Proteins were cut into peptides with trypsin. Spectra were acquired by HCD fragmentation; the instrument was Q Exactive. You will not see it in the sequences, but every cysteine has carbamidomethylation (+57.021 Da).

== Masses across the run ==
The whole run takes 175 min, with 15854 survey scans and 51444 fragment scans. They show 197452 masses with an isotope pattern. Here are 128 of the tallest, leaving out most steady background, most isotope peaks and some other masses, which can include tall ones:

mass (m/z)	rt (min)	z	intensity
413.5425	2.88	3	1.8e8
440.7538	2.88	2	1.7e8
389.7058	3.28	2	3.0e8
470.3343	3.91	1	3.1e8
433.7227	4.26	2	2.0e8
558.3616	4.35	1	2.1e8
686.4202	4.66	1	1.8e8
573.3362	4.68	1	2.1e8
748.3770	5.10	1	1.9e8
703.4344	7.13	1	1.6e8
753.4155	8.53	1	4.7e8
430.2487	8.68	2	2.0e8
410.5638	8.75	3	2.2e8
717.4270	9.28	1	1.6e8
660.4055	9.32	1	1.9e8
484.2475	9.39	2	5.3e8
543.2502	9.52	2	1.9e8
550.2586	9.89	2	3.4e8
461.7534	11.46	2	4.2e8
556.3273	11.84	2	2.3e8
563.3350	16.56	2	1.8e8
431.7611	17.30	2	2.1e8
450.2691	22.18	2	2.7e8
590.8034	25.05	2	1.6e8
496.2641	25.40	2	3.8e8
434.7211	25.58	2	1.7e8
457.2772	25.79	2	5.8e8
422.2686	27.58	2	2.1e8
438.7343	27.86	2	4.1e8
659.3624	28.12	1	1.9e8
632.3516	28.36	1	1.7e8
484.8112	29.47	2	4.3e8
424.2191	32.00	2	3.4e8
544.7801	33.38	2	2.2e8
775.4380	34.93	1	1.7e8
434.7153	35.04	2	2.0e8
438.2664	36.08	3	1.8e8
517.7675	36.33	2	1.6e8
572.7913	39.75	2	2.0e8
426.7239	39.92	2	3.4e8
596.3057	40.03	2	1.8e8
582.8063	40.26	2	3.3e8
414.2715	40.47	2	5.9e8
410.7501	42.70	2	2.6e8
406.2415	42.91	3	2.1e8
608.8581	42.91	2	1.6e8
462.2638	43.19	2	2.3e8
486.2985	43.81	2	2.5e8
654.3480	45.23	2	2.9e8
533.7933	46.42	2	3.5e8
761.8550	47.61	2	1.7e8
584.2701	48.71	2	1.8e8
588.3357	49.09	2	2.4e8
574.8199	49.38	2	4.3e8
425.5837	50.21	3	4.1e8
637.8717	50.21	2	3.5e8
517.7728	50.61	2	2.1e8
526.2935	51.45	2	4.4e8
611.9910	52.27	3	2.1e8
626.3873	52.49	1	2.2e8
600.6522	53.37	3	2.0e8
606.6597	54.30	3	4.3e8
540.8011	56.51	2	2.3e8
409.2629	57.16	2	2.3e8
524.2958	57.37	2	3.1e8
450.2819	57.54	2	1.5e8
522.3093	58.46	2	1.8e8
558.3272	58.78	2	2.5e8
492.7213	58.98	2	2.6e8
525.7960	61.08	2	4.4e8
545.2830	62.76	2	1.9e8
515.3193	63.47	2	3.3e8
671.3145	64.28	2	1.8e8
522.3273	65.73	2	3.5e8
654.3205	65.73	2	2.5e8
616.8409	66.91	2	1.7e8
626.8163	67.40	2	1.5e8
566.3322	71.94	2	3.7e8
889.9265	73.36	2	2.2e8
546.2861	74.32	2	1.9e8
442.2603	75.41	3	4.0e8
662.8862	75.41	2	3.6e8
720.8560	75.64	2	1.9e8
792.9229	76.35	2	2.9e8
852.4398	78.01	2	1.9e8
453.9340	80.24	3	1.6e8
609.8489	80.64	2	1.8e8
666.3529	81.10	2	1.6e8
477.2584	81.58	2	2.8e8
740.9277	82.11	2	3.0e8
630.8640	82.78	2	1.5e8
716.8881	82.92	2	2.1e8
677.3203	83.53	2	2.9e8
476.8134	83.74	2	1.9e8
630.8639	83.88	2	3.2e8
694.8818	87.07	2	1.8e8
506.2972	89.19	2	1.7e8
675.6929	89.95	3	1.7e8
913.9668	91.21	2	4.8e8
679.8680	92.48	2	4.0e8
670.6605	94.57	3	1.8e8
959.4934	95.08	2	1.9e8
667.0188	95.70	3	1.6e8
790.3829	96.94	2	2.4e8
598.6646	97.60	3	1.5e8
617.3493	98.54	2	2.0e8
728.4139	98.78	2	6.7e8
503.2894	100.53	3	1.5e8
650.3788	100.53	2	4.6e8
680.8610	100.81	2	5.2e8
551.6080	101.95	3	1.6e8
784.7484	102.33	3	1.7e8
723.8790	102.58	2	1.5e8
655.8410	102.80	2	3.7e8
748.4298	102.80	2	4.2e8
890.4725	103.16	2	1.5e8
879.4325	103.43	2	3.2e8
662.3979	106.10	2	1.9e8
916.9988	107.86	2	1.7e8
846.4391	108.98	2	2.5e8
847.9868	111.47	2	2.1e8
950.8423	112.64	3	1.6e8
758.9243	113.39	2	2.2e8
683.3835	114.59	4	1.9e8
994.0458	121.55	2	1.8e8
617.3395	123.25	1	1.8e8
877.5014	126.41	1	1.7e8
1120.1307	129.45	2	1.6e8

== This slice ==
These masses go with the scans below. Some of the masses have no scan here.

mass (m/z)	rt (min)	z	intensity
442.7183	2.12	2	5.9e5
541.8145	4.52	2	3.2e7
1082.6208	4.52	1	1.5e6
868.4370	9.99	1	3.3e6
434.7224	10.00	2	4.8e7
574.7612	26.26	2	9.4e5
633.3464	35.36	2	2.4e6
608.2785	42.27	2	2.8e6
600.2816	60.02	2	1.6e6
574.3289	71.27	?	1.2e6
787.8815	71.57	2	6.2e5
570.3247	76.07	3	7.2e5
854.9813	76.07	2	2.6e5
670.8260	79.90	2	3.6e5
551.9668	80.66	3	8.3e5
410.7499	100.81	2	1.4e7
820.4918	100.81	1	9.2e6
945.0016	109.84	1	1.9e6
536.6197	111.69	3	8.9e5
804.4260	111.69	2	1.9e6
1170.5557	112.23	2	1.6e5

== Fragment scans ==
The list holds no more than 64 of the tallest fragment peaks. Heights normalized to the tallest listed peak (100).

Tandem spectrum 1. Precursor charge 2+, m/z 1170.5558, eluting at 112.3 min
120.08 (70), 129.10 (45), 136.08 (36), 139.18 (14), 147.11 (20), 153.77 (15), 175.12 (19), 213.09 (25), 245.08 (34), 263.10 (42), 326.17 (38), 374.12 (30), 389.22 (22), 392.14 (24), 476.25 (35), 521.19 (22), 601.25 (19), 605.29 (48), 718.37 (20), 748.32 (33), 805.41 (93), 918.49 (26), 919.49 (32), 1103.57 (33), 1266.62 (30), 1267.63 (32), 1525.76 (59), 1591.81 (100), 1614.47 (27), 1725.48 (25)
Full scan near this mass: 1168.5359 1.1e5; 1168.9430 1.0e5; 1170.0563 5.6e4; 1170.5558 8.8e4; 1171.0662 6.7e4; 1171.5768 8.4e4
Best hit: FDEENLPDIYNAISIESGNAK isolated at M+1 - confident, 99%
Peaks accounted for: 147.11 y1+, 389.22 y4+, 476.25 y5+, 605.29 y6+, 718.37 y7+, 805.41 y8+, 918.49 y9+, 1103.57 y11+, 1266.62 y12+, 1591.81 y15+, 263.10 b2+, 392.14 b3+, 521.19 b4+, 748.32 b6+, 129.10 y1-H2O+, 213.09 int PD, 245.08 int DE, 326.17 int LPD, 374.12 int DEE, 120.08 imm F, 136.08 imm Y, 919.49 y9+ isotope, 1267.63 y12+ isotope

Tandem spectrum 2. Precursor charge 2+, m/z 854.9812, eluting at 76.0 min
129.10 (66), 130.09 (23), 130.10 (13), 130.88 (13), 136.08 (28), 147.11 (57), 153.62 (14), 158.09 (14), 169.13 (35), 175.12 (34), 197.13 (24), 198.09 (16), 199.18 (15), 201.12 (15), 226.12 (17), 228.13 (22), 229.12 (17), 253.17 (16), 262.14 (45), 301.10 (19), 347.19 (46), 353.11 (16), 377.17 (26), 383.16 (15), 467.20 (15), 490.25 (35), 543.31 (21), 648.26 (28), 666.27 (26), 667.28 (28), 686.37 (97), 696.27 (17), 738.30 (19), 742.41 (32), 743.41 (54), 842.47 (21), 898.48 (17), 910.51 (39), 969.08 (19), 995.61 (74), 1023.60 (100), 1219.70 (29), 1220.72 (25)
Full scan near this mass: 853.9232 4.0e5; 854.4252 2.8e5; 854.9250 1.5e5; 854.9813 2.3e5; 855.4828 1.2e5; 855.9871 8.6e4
Best hit: IRENNIVAIPVIDDK - probable, 90%
Peaks accounted for: 147.11 y1+, 262.14 y2+, 377.17 y3+, 490.25 y4+, 686.37 y6+, 910.51 b8+, 1023.60 b9+, 1219.70 b11+, 129.10 y1-H2O+, 130.09 y1-NH3+, 253.17 b2-NH3+, 995.61 a9+

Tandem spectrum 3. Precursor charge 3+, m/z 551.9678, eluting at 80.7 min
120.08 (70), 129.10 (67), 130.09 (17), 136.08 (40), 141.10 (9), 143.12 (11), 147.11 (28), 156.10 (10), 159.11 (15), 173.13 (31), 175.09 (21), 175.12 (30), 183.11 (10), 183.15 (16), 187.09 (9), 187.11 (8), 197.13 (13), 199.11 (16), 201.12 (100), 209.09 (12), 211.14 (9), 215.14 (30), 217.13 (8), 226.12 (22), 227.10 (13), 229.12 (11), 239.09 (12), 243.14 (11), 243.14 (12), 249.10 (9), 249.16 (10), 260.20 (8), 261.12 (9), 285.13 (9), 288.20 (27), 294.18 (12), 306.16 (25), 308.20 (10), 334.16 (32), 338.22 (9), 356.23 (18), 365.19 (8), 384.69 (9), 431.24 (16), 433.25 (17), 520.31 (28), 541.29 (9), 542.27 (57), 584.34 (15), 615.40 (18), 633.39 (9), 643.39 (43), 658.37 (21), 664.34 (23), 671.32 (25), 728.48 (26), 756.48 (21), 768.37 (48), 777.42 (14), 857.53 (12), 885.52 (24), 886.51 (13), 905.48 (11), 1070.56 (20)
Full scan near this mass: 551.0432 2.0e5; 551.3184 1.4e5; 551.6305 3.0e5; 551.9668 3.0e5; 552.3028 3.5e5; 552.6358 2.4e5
Best hit: DINKLPSDIVQHFK - probable, 85%; or something unlisted - unlikely, 15%
Peaks accounted for: 147.11 y1+, 294.18 y2+, 431.24 y3+, 658.37 y5+, 1070.56 y9+, 229.12 b2+, 584.34 b5+, 129.10 y1-H2O+, 130.09 y1-NH3+, 541.29 y4-H2O+, 542.27 y4-NH3+, 201.12 a2+, 356.23 int INK, 365.19 int VQH, 120.08 imm F

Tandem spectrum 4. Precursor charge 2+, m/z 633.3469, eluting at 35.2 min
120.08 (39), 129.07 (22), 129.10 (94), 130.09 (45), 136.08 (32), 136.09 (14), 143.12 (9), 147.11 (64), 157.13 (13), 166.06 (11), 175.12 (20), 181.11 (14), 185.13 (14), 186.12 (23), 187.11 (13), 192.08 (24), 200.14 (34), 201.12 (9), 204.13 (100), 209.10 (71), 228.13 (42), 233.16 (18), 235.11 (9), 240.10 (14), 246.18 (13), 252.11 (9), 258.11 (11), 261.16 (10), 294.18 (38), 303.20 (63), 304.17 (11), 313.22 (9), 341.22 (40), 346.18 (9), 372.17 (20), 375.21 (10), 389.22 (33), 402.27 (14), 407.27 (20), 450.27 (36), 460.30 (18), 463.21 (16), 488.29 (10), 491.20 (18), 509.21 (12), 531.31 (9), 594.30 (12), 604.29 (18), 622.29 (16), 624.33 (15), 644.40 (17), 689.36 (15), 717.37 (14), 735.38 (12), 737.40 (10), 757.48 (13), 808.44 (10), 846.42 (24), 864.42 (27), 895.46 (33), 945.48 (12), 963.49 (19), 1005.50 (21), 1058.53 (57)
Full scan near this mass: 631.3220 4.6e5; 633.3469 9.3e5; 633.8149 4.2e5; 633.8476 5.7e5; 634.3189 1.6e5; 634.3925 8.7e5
Best hit: EQNHLIEVVGK - likely, 75%; or something unlisted - unlikely, 25%
Peaks accounted for: 147.11 y1+, 204.13 y2+, 303.20 y3+, 402.27 y4+, 531.31 y5+, 644.40 y6+, 757.48 y7+, 258.11 b2+, 509.21 b4+, 622.29 b5+, 735.38 b6+, 864.42 b7+, 963.49 b8+, 129.10 y1-H2O+, 130.09 y1-NH3+, 186.12 y2-H2O+, 187.11 y2-NH3+, 240.10 b2-H2O+, 491.20 b4-H2O+, 604.29 b5-H2O+, 717.37 b6-H2O+, 846.42 b7-H2O+, 945.48 b8-H2O+, 594.30 a5+

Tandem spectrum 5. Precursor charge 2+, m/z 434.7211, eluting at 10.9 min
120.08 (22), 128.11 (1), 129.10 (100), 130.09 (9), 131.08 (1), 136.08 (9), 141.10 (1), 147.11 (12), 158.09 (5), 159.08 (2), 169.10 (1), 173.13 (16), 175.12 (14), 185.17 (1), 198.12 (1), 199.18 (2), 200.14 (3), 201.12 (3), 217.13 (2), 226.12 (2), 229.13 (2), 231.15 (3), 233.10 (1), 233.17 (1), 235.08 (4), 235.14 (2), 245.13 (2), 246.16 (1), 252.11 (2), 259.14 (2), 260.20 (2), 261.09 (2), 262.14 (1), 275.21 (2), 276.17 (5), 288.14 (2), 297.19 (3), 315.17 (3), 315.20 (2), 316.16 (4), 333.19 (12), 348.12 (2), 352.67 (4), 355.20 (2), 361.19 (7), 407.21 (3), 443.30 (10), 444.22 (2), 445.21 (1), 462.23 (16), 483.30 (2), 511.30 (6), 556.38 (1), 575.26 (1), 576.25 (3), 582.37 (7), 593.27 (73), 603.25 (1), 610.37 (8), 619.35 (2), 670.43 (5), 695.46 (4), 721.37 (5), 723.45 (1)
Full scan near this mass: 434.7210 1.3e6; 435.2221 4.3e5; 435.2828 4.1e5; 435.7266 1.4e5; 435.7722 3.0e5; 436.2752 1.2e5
Best hit: FKMESAR - confident, 99%
Peaks accounted for: 175.12 y1+, 246.16 y2+, 333.19 y3+, 462.23 y4+, 593.27 y5+, 721.37 y6+, 361.19 y6++, 276.17 b2+, 407.21 b3+, 158.09 y1-NH3+, 229.13 y2-NH3+, 316.16 y3-NH3+, 444.22 y4-H2O+, 445.21 y4-NH3+, 575.26 y5-H2O+, 576.25 y5-NH3+, 352.67 y6-NH3++, 259.14 b2-NH3+, 131.08 int SA-CO, 159.08 int SA, 233.10 int ME-CO, 261.09 int ME, 348.12 int MES, 120.08 imm F

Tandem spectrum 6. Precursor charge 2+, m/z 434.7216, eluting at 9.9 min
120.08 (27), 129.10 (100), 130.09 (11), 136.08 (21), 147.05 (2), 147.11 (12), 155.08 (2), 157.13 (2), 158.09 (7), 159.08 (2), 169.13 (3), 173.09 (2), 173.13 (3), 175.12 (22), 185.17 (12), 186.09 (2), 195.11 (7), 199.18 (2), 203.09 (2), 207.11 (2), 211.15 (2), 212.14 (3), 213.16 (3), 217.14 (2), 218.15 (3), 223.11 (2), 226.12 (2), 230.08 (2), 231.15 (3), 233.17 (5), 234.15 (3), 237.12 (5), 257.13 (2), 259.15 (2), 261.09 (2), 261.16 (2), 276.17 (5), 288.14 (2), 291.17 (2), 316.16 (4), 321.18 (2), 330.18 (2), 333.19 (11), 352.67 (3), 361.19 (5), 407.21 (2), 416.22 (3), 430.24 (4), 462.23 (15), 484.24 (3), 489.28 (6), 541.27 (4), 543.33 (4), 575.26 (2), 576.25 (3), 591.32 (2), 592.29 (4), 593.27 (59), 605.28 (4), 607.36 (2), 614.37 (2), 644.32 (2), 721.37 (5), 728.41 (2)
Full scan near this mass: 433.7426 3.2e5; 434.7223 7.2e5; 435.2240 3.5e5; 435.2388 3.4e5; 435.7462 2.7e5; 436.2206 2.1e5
Same precursor as scan 5. Recurring here: scan 5's b2+, b3+, y1+, y3+, y4+, y5+, y6+ and y6++.
Best hit: FKMESAR - confident, 99%
Peaks accounted for: 175.12 y1+, 333.19 y3+, 462.23 y4+, 593.27 y5+, 721.37 y6+, 361.19 y6++, 276.17 b2+, 407.21 b3+, 158.09 y1-NH3+, 316.16 y3-NH3+, 223.11 y4-NH3++, 575.26 y5-H2O+, 576.25 y5-NH3+, 352.67 y6-NH3++, 259.15 b2-NH3+, 605.28 b5-H2O+, 159.08 int SA, 261.09 int ME, 120.08 imm F

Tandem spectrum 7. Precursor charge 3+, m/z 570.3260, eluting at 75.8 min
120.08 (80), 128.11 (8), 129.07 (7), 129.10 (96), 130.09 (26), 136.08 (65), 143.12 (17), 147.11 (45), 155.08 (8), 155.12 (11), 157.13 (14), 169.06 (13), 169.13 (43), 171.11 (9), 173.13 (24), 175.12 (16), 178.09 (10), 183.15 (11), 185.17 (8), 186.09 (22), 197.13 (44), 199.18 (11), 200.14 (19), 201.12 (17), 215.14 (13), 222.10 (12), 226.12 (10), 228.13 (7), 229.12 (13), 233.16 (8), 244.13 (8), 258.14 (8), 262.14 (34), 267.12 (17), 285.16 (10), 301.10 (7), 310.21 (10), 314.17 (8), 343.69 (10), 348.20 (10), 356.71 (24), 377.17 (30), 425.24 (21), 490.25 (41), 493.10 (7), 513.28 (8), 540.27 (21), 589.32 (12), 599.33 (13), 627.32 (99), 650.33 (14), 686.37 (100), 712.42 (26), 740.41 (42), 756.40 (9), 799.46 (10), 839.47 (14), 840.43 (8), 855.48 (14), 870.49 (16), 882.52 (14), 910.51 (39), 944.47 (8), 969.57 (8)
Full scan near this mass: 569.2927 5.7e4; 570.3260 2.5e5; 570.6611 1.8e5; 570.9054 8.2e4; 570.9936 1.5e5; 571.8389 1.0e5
The same neutral mass as scan 2, in a different charge state and at about the same time. Shared peaks include scan 2's b8+, y1+, y2+, y3+, y4+ and y6+.
Best hit: IRENNIVAIPVIDDK - confident, 99%
Peaks accounted for: 147.11 y1+, 262.14 y2+, 377.17 y3+, 490.25 y4+, 589.32 y5+, 686.37 y6+, 343.69 y6++, 799.46 y7+, 870.49 y8+, 969.57 y9+, 513.28 b4+, 627.32 b5+, 314.17 b5++, 740.41 b6+, 839.47 b7+, 910.51 b8+, 129.10 y1-H2O+, 130.09 y1-NH3+, 244.13 y2-H2O+, 599.33 a5+, 712.42 a6+, 882.52 a8+, 310.21 int IPV, 425.24 int PVID, 540.27 int PVIDD

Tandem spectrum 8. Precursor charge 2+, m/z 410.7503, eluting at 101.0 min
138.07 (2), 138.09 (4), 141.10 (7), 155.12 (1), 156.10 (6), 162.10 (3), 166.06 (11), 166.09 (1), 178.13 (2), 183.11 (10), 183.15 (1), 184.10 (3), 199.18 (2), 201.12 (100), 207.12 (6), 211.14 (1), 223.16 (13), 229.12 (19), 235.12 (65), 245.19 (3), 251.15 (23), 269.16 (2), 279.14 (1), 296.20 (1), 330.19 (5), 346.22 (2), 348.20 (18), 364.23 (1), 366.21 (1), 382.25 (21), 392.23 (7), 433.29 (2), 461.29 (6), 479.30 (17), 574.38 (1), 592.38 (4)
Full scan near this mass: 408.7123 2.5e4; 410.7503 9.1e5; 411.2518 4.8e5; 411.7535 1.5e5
Best hit: DLLPHLL - confident, 98%
Peaks accounted for: 245.19 y2+, 382.25 y3+, 479.30 y4+, 592.38 y5+, 229.12 b2+, 364.23 y3-H2O+, 461.29 y4-H2O+, 201.12 a2+, 183.15 int LP-CO, 207.12 int PH-CO, 211.14 int LP, 223.16 int HL-CO, 235.12 int PH, 251.15 int HL, 348.20 int LPH

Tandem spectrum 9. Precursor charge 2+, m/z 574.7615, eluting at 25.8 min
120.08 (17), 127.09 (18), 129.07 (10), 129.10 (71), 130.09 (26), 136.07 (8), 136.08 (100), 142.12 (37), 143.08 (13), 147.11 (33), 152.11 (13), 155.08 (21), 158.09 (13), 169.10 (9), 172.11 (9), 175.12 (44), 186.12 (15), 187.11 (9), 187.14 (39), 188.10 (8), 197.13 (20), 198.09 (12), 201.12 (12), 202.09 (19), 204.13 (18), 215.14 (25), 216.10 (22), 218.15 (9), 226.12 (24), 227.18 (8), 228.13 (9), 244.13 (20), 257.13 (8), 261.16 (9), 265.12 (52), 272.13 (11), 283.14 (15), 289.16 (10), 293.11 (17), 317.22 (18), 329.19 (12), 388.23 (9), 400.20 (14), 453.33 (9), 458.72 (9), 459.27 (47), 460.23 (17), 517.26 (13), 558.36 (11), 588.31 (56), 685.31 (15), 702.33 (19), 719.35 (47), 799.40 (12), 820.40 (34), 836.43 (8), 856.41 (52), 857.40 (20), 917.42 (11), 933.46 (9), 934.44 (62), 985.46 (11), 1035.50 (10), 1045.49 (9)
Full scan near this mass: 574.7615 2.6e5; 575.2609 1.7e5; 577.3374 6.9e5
Best hit: YEGPQGGPGMR - confident, 99%
Peaks accounted for: 175.12 y1+, 460.23 y4+, 517.26 y5+, 702.33 y7+, 799.40 y8+, 400.20 y8++, 856.41 y9+, 985.46 y10+, 293.11 b2+, 158.09 y1-NH3+, 685.31 y7-NH3+, 265.12 a2+, 283.14 int GPQ, 136.08 imm Y

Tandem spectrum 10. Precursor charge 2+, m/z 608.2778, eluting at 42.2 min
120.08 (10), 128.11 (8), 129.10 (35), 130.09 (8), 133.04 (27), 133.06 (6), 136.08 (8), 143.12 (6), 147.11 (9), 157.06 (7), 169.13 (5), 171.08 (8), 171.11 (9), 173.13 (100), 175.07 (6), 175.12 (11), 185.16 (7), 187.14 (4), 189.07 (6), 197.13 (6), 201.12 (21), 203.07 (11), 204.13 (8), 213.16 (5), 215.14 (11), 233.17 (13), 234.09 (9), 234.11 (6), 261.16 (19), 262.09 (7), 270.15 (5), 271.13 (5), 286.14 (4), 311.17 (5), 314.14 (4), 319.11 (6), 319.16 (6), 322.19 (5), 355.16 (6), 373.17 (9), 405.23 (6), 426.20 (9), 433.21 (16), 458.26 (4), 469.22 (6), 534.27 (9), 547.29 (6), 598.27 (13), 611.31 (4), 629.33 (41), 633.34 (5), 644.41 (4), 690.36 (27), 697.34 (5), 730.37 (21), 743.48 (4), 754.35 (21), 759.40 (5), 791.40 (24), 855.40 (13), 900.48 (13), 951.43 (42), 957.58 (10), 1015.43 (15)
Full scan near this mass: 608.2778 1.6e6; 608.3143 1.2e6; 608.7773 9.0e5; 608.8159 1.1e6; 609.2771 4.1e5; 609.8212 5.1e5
Best hit: TVCTGVEM(ox)FR - confident, 99%
Peaks accounted for: 175.12 y1+, 322.19 y2+, 469.22 y3+, 598.27 y4+, 697.34 y5+, 754.35 y6+, 855.40 y7+, 1015.43 y8+, 201.12 b2+, 405.23 y3-CH4SO+, 534.27 y4-CH4SO+, 633.34 y5-CH4SO+, 690.36 y6-CH4SO+, 791.40 y7-CH4SO+, 951.43 y8-CH4SO+, 173.13 a2+, 286.14 int GVE, 319.11 int CTG, 120.08 imm F, 133.04 imm C(cam)

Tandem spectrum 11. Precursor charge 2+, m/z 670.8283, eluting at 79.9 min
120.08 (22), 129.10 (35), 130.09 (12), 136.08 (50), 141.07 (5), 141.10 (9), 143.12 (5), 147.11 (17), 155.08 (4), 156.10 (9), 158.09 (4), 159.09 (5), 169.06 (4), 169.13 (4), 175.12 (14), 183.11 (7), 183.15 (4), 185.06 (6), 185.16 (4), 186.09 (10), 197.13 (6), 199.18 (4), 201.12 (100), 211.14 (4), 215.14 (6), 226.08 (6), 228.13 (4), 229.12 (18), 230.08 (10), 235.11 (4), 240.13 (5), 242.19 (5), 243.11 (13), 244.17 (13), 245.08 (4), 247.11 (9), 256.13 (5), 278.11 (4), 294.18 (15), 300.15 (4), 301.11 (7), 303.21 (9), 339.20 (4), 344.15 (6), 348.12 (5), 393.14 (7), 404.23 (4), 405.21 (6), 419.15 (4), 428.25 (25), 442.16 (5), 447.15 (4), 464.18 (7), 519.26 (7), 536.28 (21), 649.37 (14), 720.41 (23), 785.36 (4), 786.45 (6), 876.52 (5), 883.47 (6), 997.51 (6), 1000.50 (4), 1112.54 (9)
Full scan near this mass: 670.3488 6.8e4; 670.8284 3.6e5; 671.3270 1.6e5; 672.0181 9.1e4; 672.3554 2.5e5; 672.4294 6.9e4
Best hit: DIDNYAINQFK - confident, 99%
Peaks accounted for: 147.11 y1+, 294.18 y2+, 536.28 y4+, 649.37 y5+, 720.41 y6+, 883.47 y7+, 997.51 y8+, 1112.54 y9+, 229.12 b2+, 344.15 b3+, 129.10 y1-H2O+, 130.09 y1-NH3+, 404.23 y3-H2O+, 405.21 y3-NH3+, 519.26 y4-NH3+, 201.12 a2+, 228.13 int IN, 230.08 int DN, 235.11 int YA, 243.11 int NQ, 278.11 int NY, 393.14 int DNY, 464.18 int DNYA, 120.08 imm F, 136.08 imm Y

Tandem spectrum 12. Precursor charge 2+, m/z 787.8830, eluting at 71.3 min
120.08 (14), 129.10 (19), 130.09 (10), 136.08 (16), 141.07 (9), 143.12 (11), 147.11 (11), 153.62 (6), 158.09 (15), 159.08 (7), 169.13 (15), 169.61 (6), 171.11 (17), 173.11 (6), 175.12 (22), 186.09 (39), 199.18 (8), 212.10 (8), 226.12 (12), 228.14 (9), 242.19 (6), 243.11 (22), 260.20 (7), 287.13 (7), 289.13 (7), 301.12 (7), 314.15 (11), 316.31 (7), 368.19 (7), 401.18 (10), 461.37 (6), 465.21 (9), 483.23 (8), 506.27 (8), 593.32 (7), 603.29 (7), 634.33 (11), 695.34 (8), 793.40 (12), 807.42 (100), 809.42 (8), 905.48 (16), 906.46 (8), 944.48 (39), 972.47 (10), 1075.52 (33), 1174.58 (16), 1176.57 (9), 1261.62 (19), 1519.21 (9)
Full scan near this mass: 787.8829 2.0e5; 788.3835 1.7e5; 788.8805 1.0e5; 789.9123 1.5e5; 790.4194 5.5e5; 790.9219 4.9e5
Best hit: NAGASVMHPFGSIMR - confident, 99%
Peaks accounted for: 175.12 y1+, 807.42 y7+, 944.48 y8+, 1075.52 y9+, 1174.58 y10+, 1261.62 y11+, 695.34 y13++, 186.09 b2+, 243.11 b3+, 314.15 b4+, 401.18 b5+, 289.13 y2-NH3+, 483.23 b6-NH3+, 158.09 a2+, 141.07 int AS-H2O, 159.08 int AS, 120.08 imm F
Probable second peptide in the scan: VAGTADGVTGIQMDIK/2 at m/z 788.41, with 147.11 y1+, 171.11 b2+, 228.14 b3+, 260.20 y2+, 506.27 y4+, 634.33 y5+, 905.48 y8+

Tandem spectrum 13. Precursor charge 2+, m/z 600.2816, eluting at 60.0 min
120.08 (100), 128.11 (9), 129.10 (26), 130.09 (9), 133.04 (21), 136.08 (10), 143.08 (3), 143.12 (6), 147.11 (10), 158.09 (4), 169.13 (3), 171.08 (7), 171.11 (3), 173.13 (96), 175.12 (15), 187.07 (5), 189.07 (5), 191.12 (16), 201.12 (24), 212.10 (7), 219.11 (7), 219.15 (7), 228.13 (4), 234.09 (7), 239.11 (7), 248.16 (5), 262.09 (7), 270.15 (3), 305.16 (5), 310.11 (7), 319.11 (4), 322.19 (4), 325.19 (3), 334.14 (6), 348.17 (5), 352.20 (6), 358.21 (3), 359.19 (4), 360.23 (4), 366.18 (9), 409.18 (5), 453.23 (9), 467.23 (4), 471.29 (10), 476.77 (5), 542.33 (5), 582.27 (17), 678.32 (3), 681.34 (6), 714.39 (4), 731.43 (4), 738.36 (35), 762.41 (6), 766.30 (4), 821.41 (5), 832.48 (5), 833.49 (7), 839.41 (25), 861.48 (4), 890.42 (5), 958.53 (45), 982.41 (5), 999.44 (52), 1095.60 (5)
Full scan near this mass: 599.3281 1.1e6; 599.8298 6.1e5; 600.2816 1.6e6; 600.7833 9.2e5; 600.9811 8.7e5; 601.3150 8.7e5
Compared with scan 10, the neutral mass is about 15.99 Da lighter. The peaks in common include that scan's b2+, y1+ and y2+. Shifted by that mass: scan 10's y3+ to 453.23, y4+ to 582.27, y5+ to 681.34, y6+ to 738.36, y7+ to 839.41.
Best hit: TVCTGVEMFR - confident, 99%
Peaks accounted for: 175.12 y1+, 322.19 y2+, 453.23 y3+, 582.27 y4+, 681.34 y5+, 738.36 y6+, 839.41 y7+, 999.44 y8+, 201.12 b2+, 158.09 y1-NH3+, 305.16 y2-NH3+, 821.41 y7-H2O+, 982.41 y8-NH3+, 173.13 a2+, 234.09 int CT-CO, 262.09 int CT, 319.11 int CTG, 120.08 imm F, 133.04 imm C(cam)

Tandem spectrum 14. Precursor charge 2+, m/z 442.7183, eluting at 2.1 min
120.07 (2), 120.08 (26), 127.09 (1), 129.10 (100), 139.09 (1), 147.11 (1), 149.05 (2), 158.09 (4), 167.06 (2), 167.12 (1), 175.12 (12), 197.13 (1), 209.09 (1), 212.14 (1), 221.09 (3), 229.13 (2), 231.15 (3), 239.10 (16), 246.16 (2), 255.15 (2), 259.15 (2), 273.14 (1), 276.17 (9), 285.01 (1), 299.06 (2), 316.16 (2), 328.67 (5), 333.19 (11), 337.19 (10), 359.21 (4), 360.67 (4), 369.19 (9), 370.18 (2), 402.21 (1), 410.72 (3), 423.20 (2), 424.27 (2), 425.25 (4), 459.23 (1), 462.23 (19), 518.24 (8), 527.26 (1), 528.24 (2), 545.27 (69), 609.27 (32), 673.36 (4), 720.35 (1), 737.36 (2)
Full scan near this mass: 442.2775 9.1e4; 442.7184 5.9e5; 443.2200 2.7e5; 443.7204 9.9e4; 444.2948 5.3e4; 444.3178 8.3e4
Against scan 6, this peptide measures about 15.99 Da heavier. Shared peaks include scan 6's b2+, y1+, y3+ and y4+. Shifted by that mass, divided by the ion's charge: scan 6's y5+ to 609.27, y6+ to 737.36, y6++ to 369.19.
Best hit: FKM(ox)ESAR - confident, 99%
Peaks accounted for: 175.12 y1+, 246.16 y2+, 333.19 y3+, 462.23 y4+, 609.27 y5+, 737.36 y6+, 369.19 y6++, 276.17 b2+, 158.09 y1-NH3+, 229.13 y2-NH3+, 316.16 y3-NH3+, 545.27 y5-CH4SO+, 673.36 y6-CH4SO+, 337.19 y6-CH4SO++, 360.67 y6-NH3++, 259.15 b2-NH3+, 359.21 b3-CH4SO+, 410.72 p-CH4SO++, 120.08 imm F

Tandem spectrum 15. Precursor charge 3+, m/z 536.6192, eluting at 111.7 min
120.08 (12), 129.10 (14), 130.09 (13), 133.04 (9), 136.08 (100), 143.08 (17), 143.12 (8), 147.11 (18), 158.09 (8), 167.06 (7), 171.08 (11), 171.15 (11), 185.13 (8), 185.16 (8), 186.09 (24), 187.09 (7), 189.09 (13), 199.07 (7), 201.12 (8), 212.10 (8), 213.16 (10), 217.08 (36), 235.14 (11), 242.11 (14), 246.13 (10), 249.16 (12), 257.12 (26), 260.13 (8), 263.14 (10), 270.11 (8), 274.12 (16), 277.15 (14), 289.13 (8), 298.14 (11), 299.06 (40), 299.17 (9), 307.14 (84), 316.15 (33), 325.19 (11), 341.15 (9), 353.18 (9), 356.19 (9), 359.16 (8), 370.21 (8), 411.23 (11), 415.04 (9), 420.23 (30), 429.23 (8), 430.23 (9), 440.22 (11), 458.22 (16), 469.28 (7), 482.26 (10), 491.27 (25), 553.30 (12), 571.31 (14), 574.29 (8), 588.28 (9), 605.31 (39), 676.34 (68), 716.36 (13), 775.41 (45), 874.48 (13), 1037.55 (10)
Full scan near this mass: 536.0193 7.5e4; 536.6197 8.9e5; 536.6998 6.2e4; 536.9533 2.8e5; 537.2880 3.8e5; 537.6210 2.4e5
Best hit: AASEVLYVVANALCK - confident, 99%
Peaks accounted for: 147.11 y1+, 307.14 y2+, 420.23 y3+, 491.27 y4+, 605.31 y5+, 676.34 y6+, 775.41 y7+, 874.48 y8+, 1037.55 y9+, 143.08 b2+, 359.16 b4+, 458.22 b5+, 571.31 b6+, 129.10 y1-H2O+, 130.09 y1-NH3+, 289.13 y2-H2O+, 588.28 y5-NH3+, 429.23 y8-NH3++, 212.10 b3-H2O+, 341.15 b4-H2O+, 440.22 b5-H2O+, 553.30 b6-H2O+, 716.36 b7-H2O+, 430.23 a5+, 158.09 int AN-CO, 185.13 int AL, 185.16 int VL-CO, 186.09 int AN, 189.09 int SE-CO, 199.07 int SE-H2O, 213.16 int VL, 217.08 int SE, 235.14 int YV-CO, 246.13 int LC-CO, 249.16 int LY-CO, 257.12 int ANA, 263.14 int YV, 274.12 int LC, 277.15 int LY, 298.14 int SEV-H2O, 299.17 int NAL, 316.15 int SEV, 356.19 int VANA, 370.21 int ANAL, 133.04 imm C(cam), 136.08 imm Y

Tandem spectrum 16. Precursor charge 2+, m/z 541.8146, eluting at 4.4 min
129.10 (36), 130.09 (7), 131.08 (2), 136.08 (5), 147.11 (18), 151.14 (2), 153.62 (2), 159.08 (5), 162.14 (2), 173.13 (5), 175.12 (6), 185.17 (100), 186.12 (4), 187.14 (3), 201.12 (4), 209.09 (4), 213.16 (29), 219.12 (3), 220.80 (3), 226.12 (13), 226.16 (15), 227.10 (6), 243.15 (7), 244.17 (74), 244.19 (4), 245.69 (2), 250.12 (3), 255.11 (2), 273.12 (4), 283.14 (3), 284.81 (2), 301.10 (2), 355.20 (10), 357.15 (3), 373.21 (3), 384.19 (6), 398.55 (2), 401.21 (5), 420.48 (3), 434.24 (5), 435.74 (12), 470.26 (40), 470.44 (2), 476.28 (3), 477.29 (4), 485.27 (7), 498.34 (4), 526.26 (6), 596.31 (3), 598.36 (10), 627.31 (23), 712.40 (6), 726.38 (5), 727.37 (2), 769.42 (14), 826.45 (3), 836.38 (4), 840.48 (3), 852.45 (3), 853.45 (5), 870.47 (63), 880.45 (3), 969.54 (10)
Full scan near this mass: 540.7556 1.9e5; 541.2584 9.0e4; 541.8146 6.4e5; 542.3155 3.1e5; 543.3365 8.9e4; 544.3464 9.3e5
Best hit: IVTGNKPEPK - confident, 99%
Peaks accounted for: 147.11 y1+, 244.17 y2+, 373.21 y3+, 470.26 y4+, 598.36 y5+, 712.40 y6+, 769.42 y7+, 870.47 y8+, 435.74 y8++, 969.54 y9+, 213.16 b2+, 485.27 b5+, 129.10 y1-H2O+, 130.09 y1-NH3+, 226.16 y2-H2O+, 355.20 y3-H2O+, 852.45 y8-H2O+, 853.45 y8-NH3+, 185.17 a2+, 131.08 int TG-CO, 159.08 int TG, 173.13 int VT-CO, 201.12 int VT, 209.09 int PE-H2O, 227.10 int PE, 243.15 int NK, 255.11 int TGN-H2O, 273.12 int TGN, 401.21 int TGNK

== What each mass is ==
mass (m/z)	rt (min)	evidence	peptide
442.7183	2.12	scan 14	FKM(ox)ESAR
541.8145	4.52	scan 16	IVTGNKPEPK
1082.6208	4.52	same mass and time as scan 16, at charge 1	IVTGNKPEPK
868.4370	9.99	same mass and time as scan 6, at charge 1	FKMESAR
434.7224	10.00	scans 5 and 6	FKMESAR
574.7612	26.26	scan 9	YEGPQGGPGMR
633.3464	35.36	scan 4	EQNHLIEVVGK (uncertain)
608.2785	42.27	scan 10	TVCTGVEM(ox)FR
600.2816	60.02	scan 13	TVCTGVEMFR
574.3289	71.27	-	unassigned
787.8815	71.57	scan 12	NAGASVMHPFGSIMR
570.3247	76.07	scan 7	IRENNIVAIPVIDDK
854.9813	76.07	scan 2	IRENNIVAIPVIDDK
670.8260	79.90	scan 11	DIDNYAINQFK
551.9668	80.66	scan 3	DINKLPSDIVQHFK
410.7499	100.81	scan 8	DLLPHLL
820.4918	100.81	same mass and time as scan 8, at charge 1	DLLPHLL
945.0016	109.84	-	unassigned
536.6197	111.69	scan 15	AASEVLYVVANALCK
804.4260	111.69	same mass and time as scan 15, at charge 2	AASEVLYVVANALCK
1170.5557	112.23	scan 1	FDEENLPDIYNAISIESGNAK isolated at M+1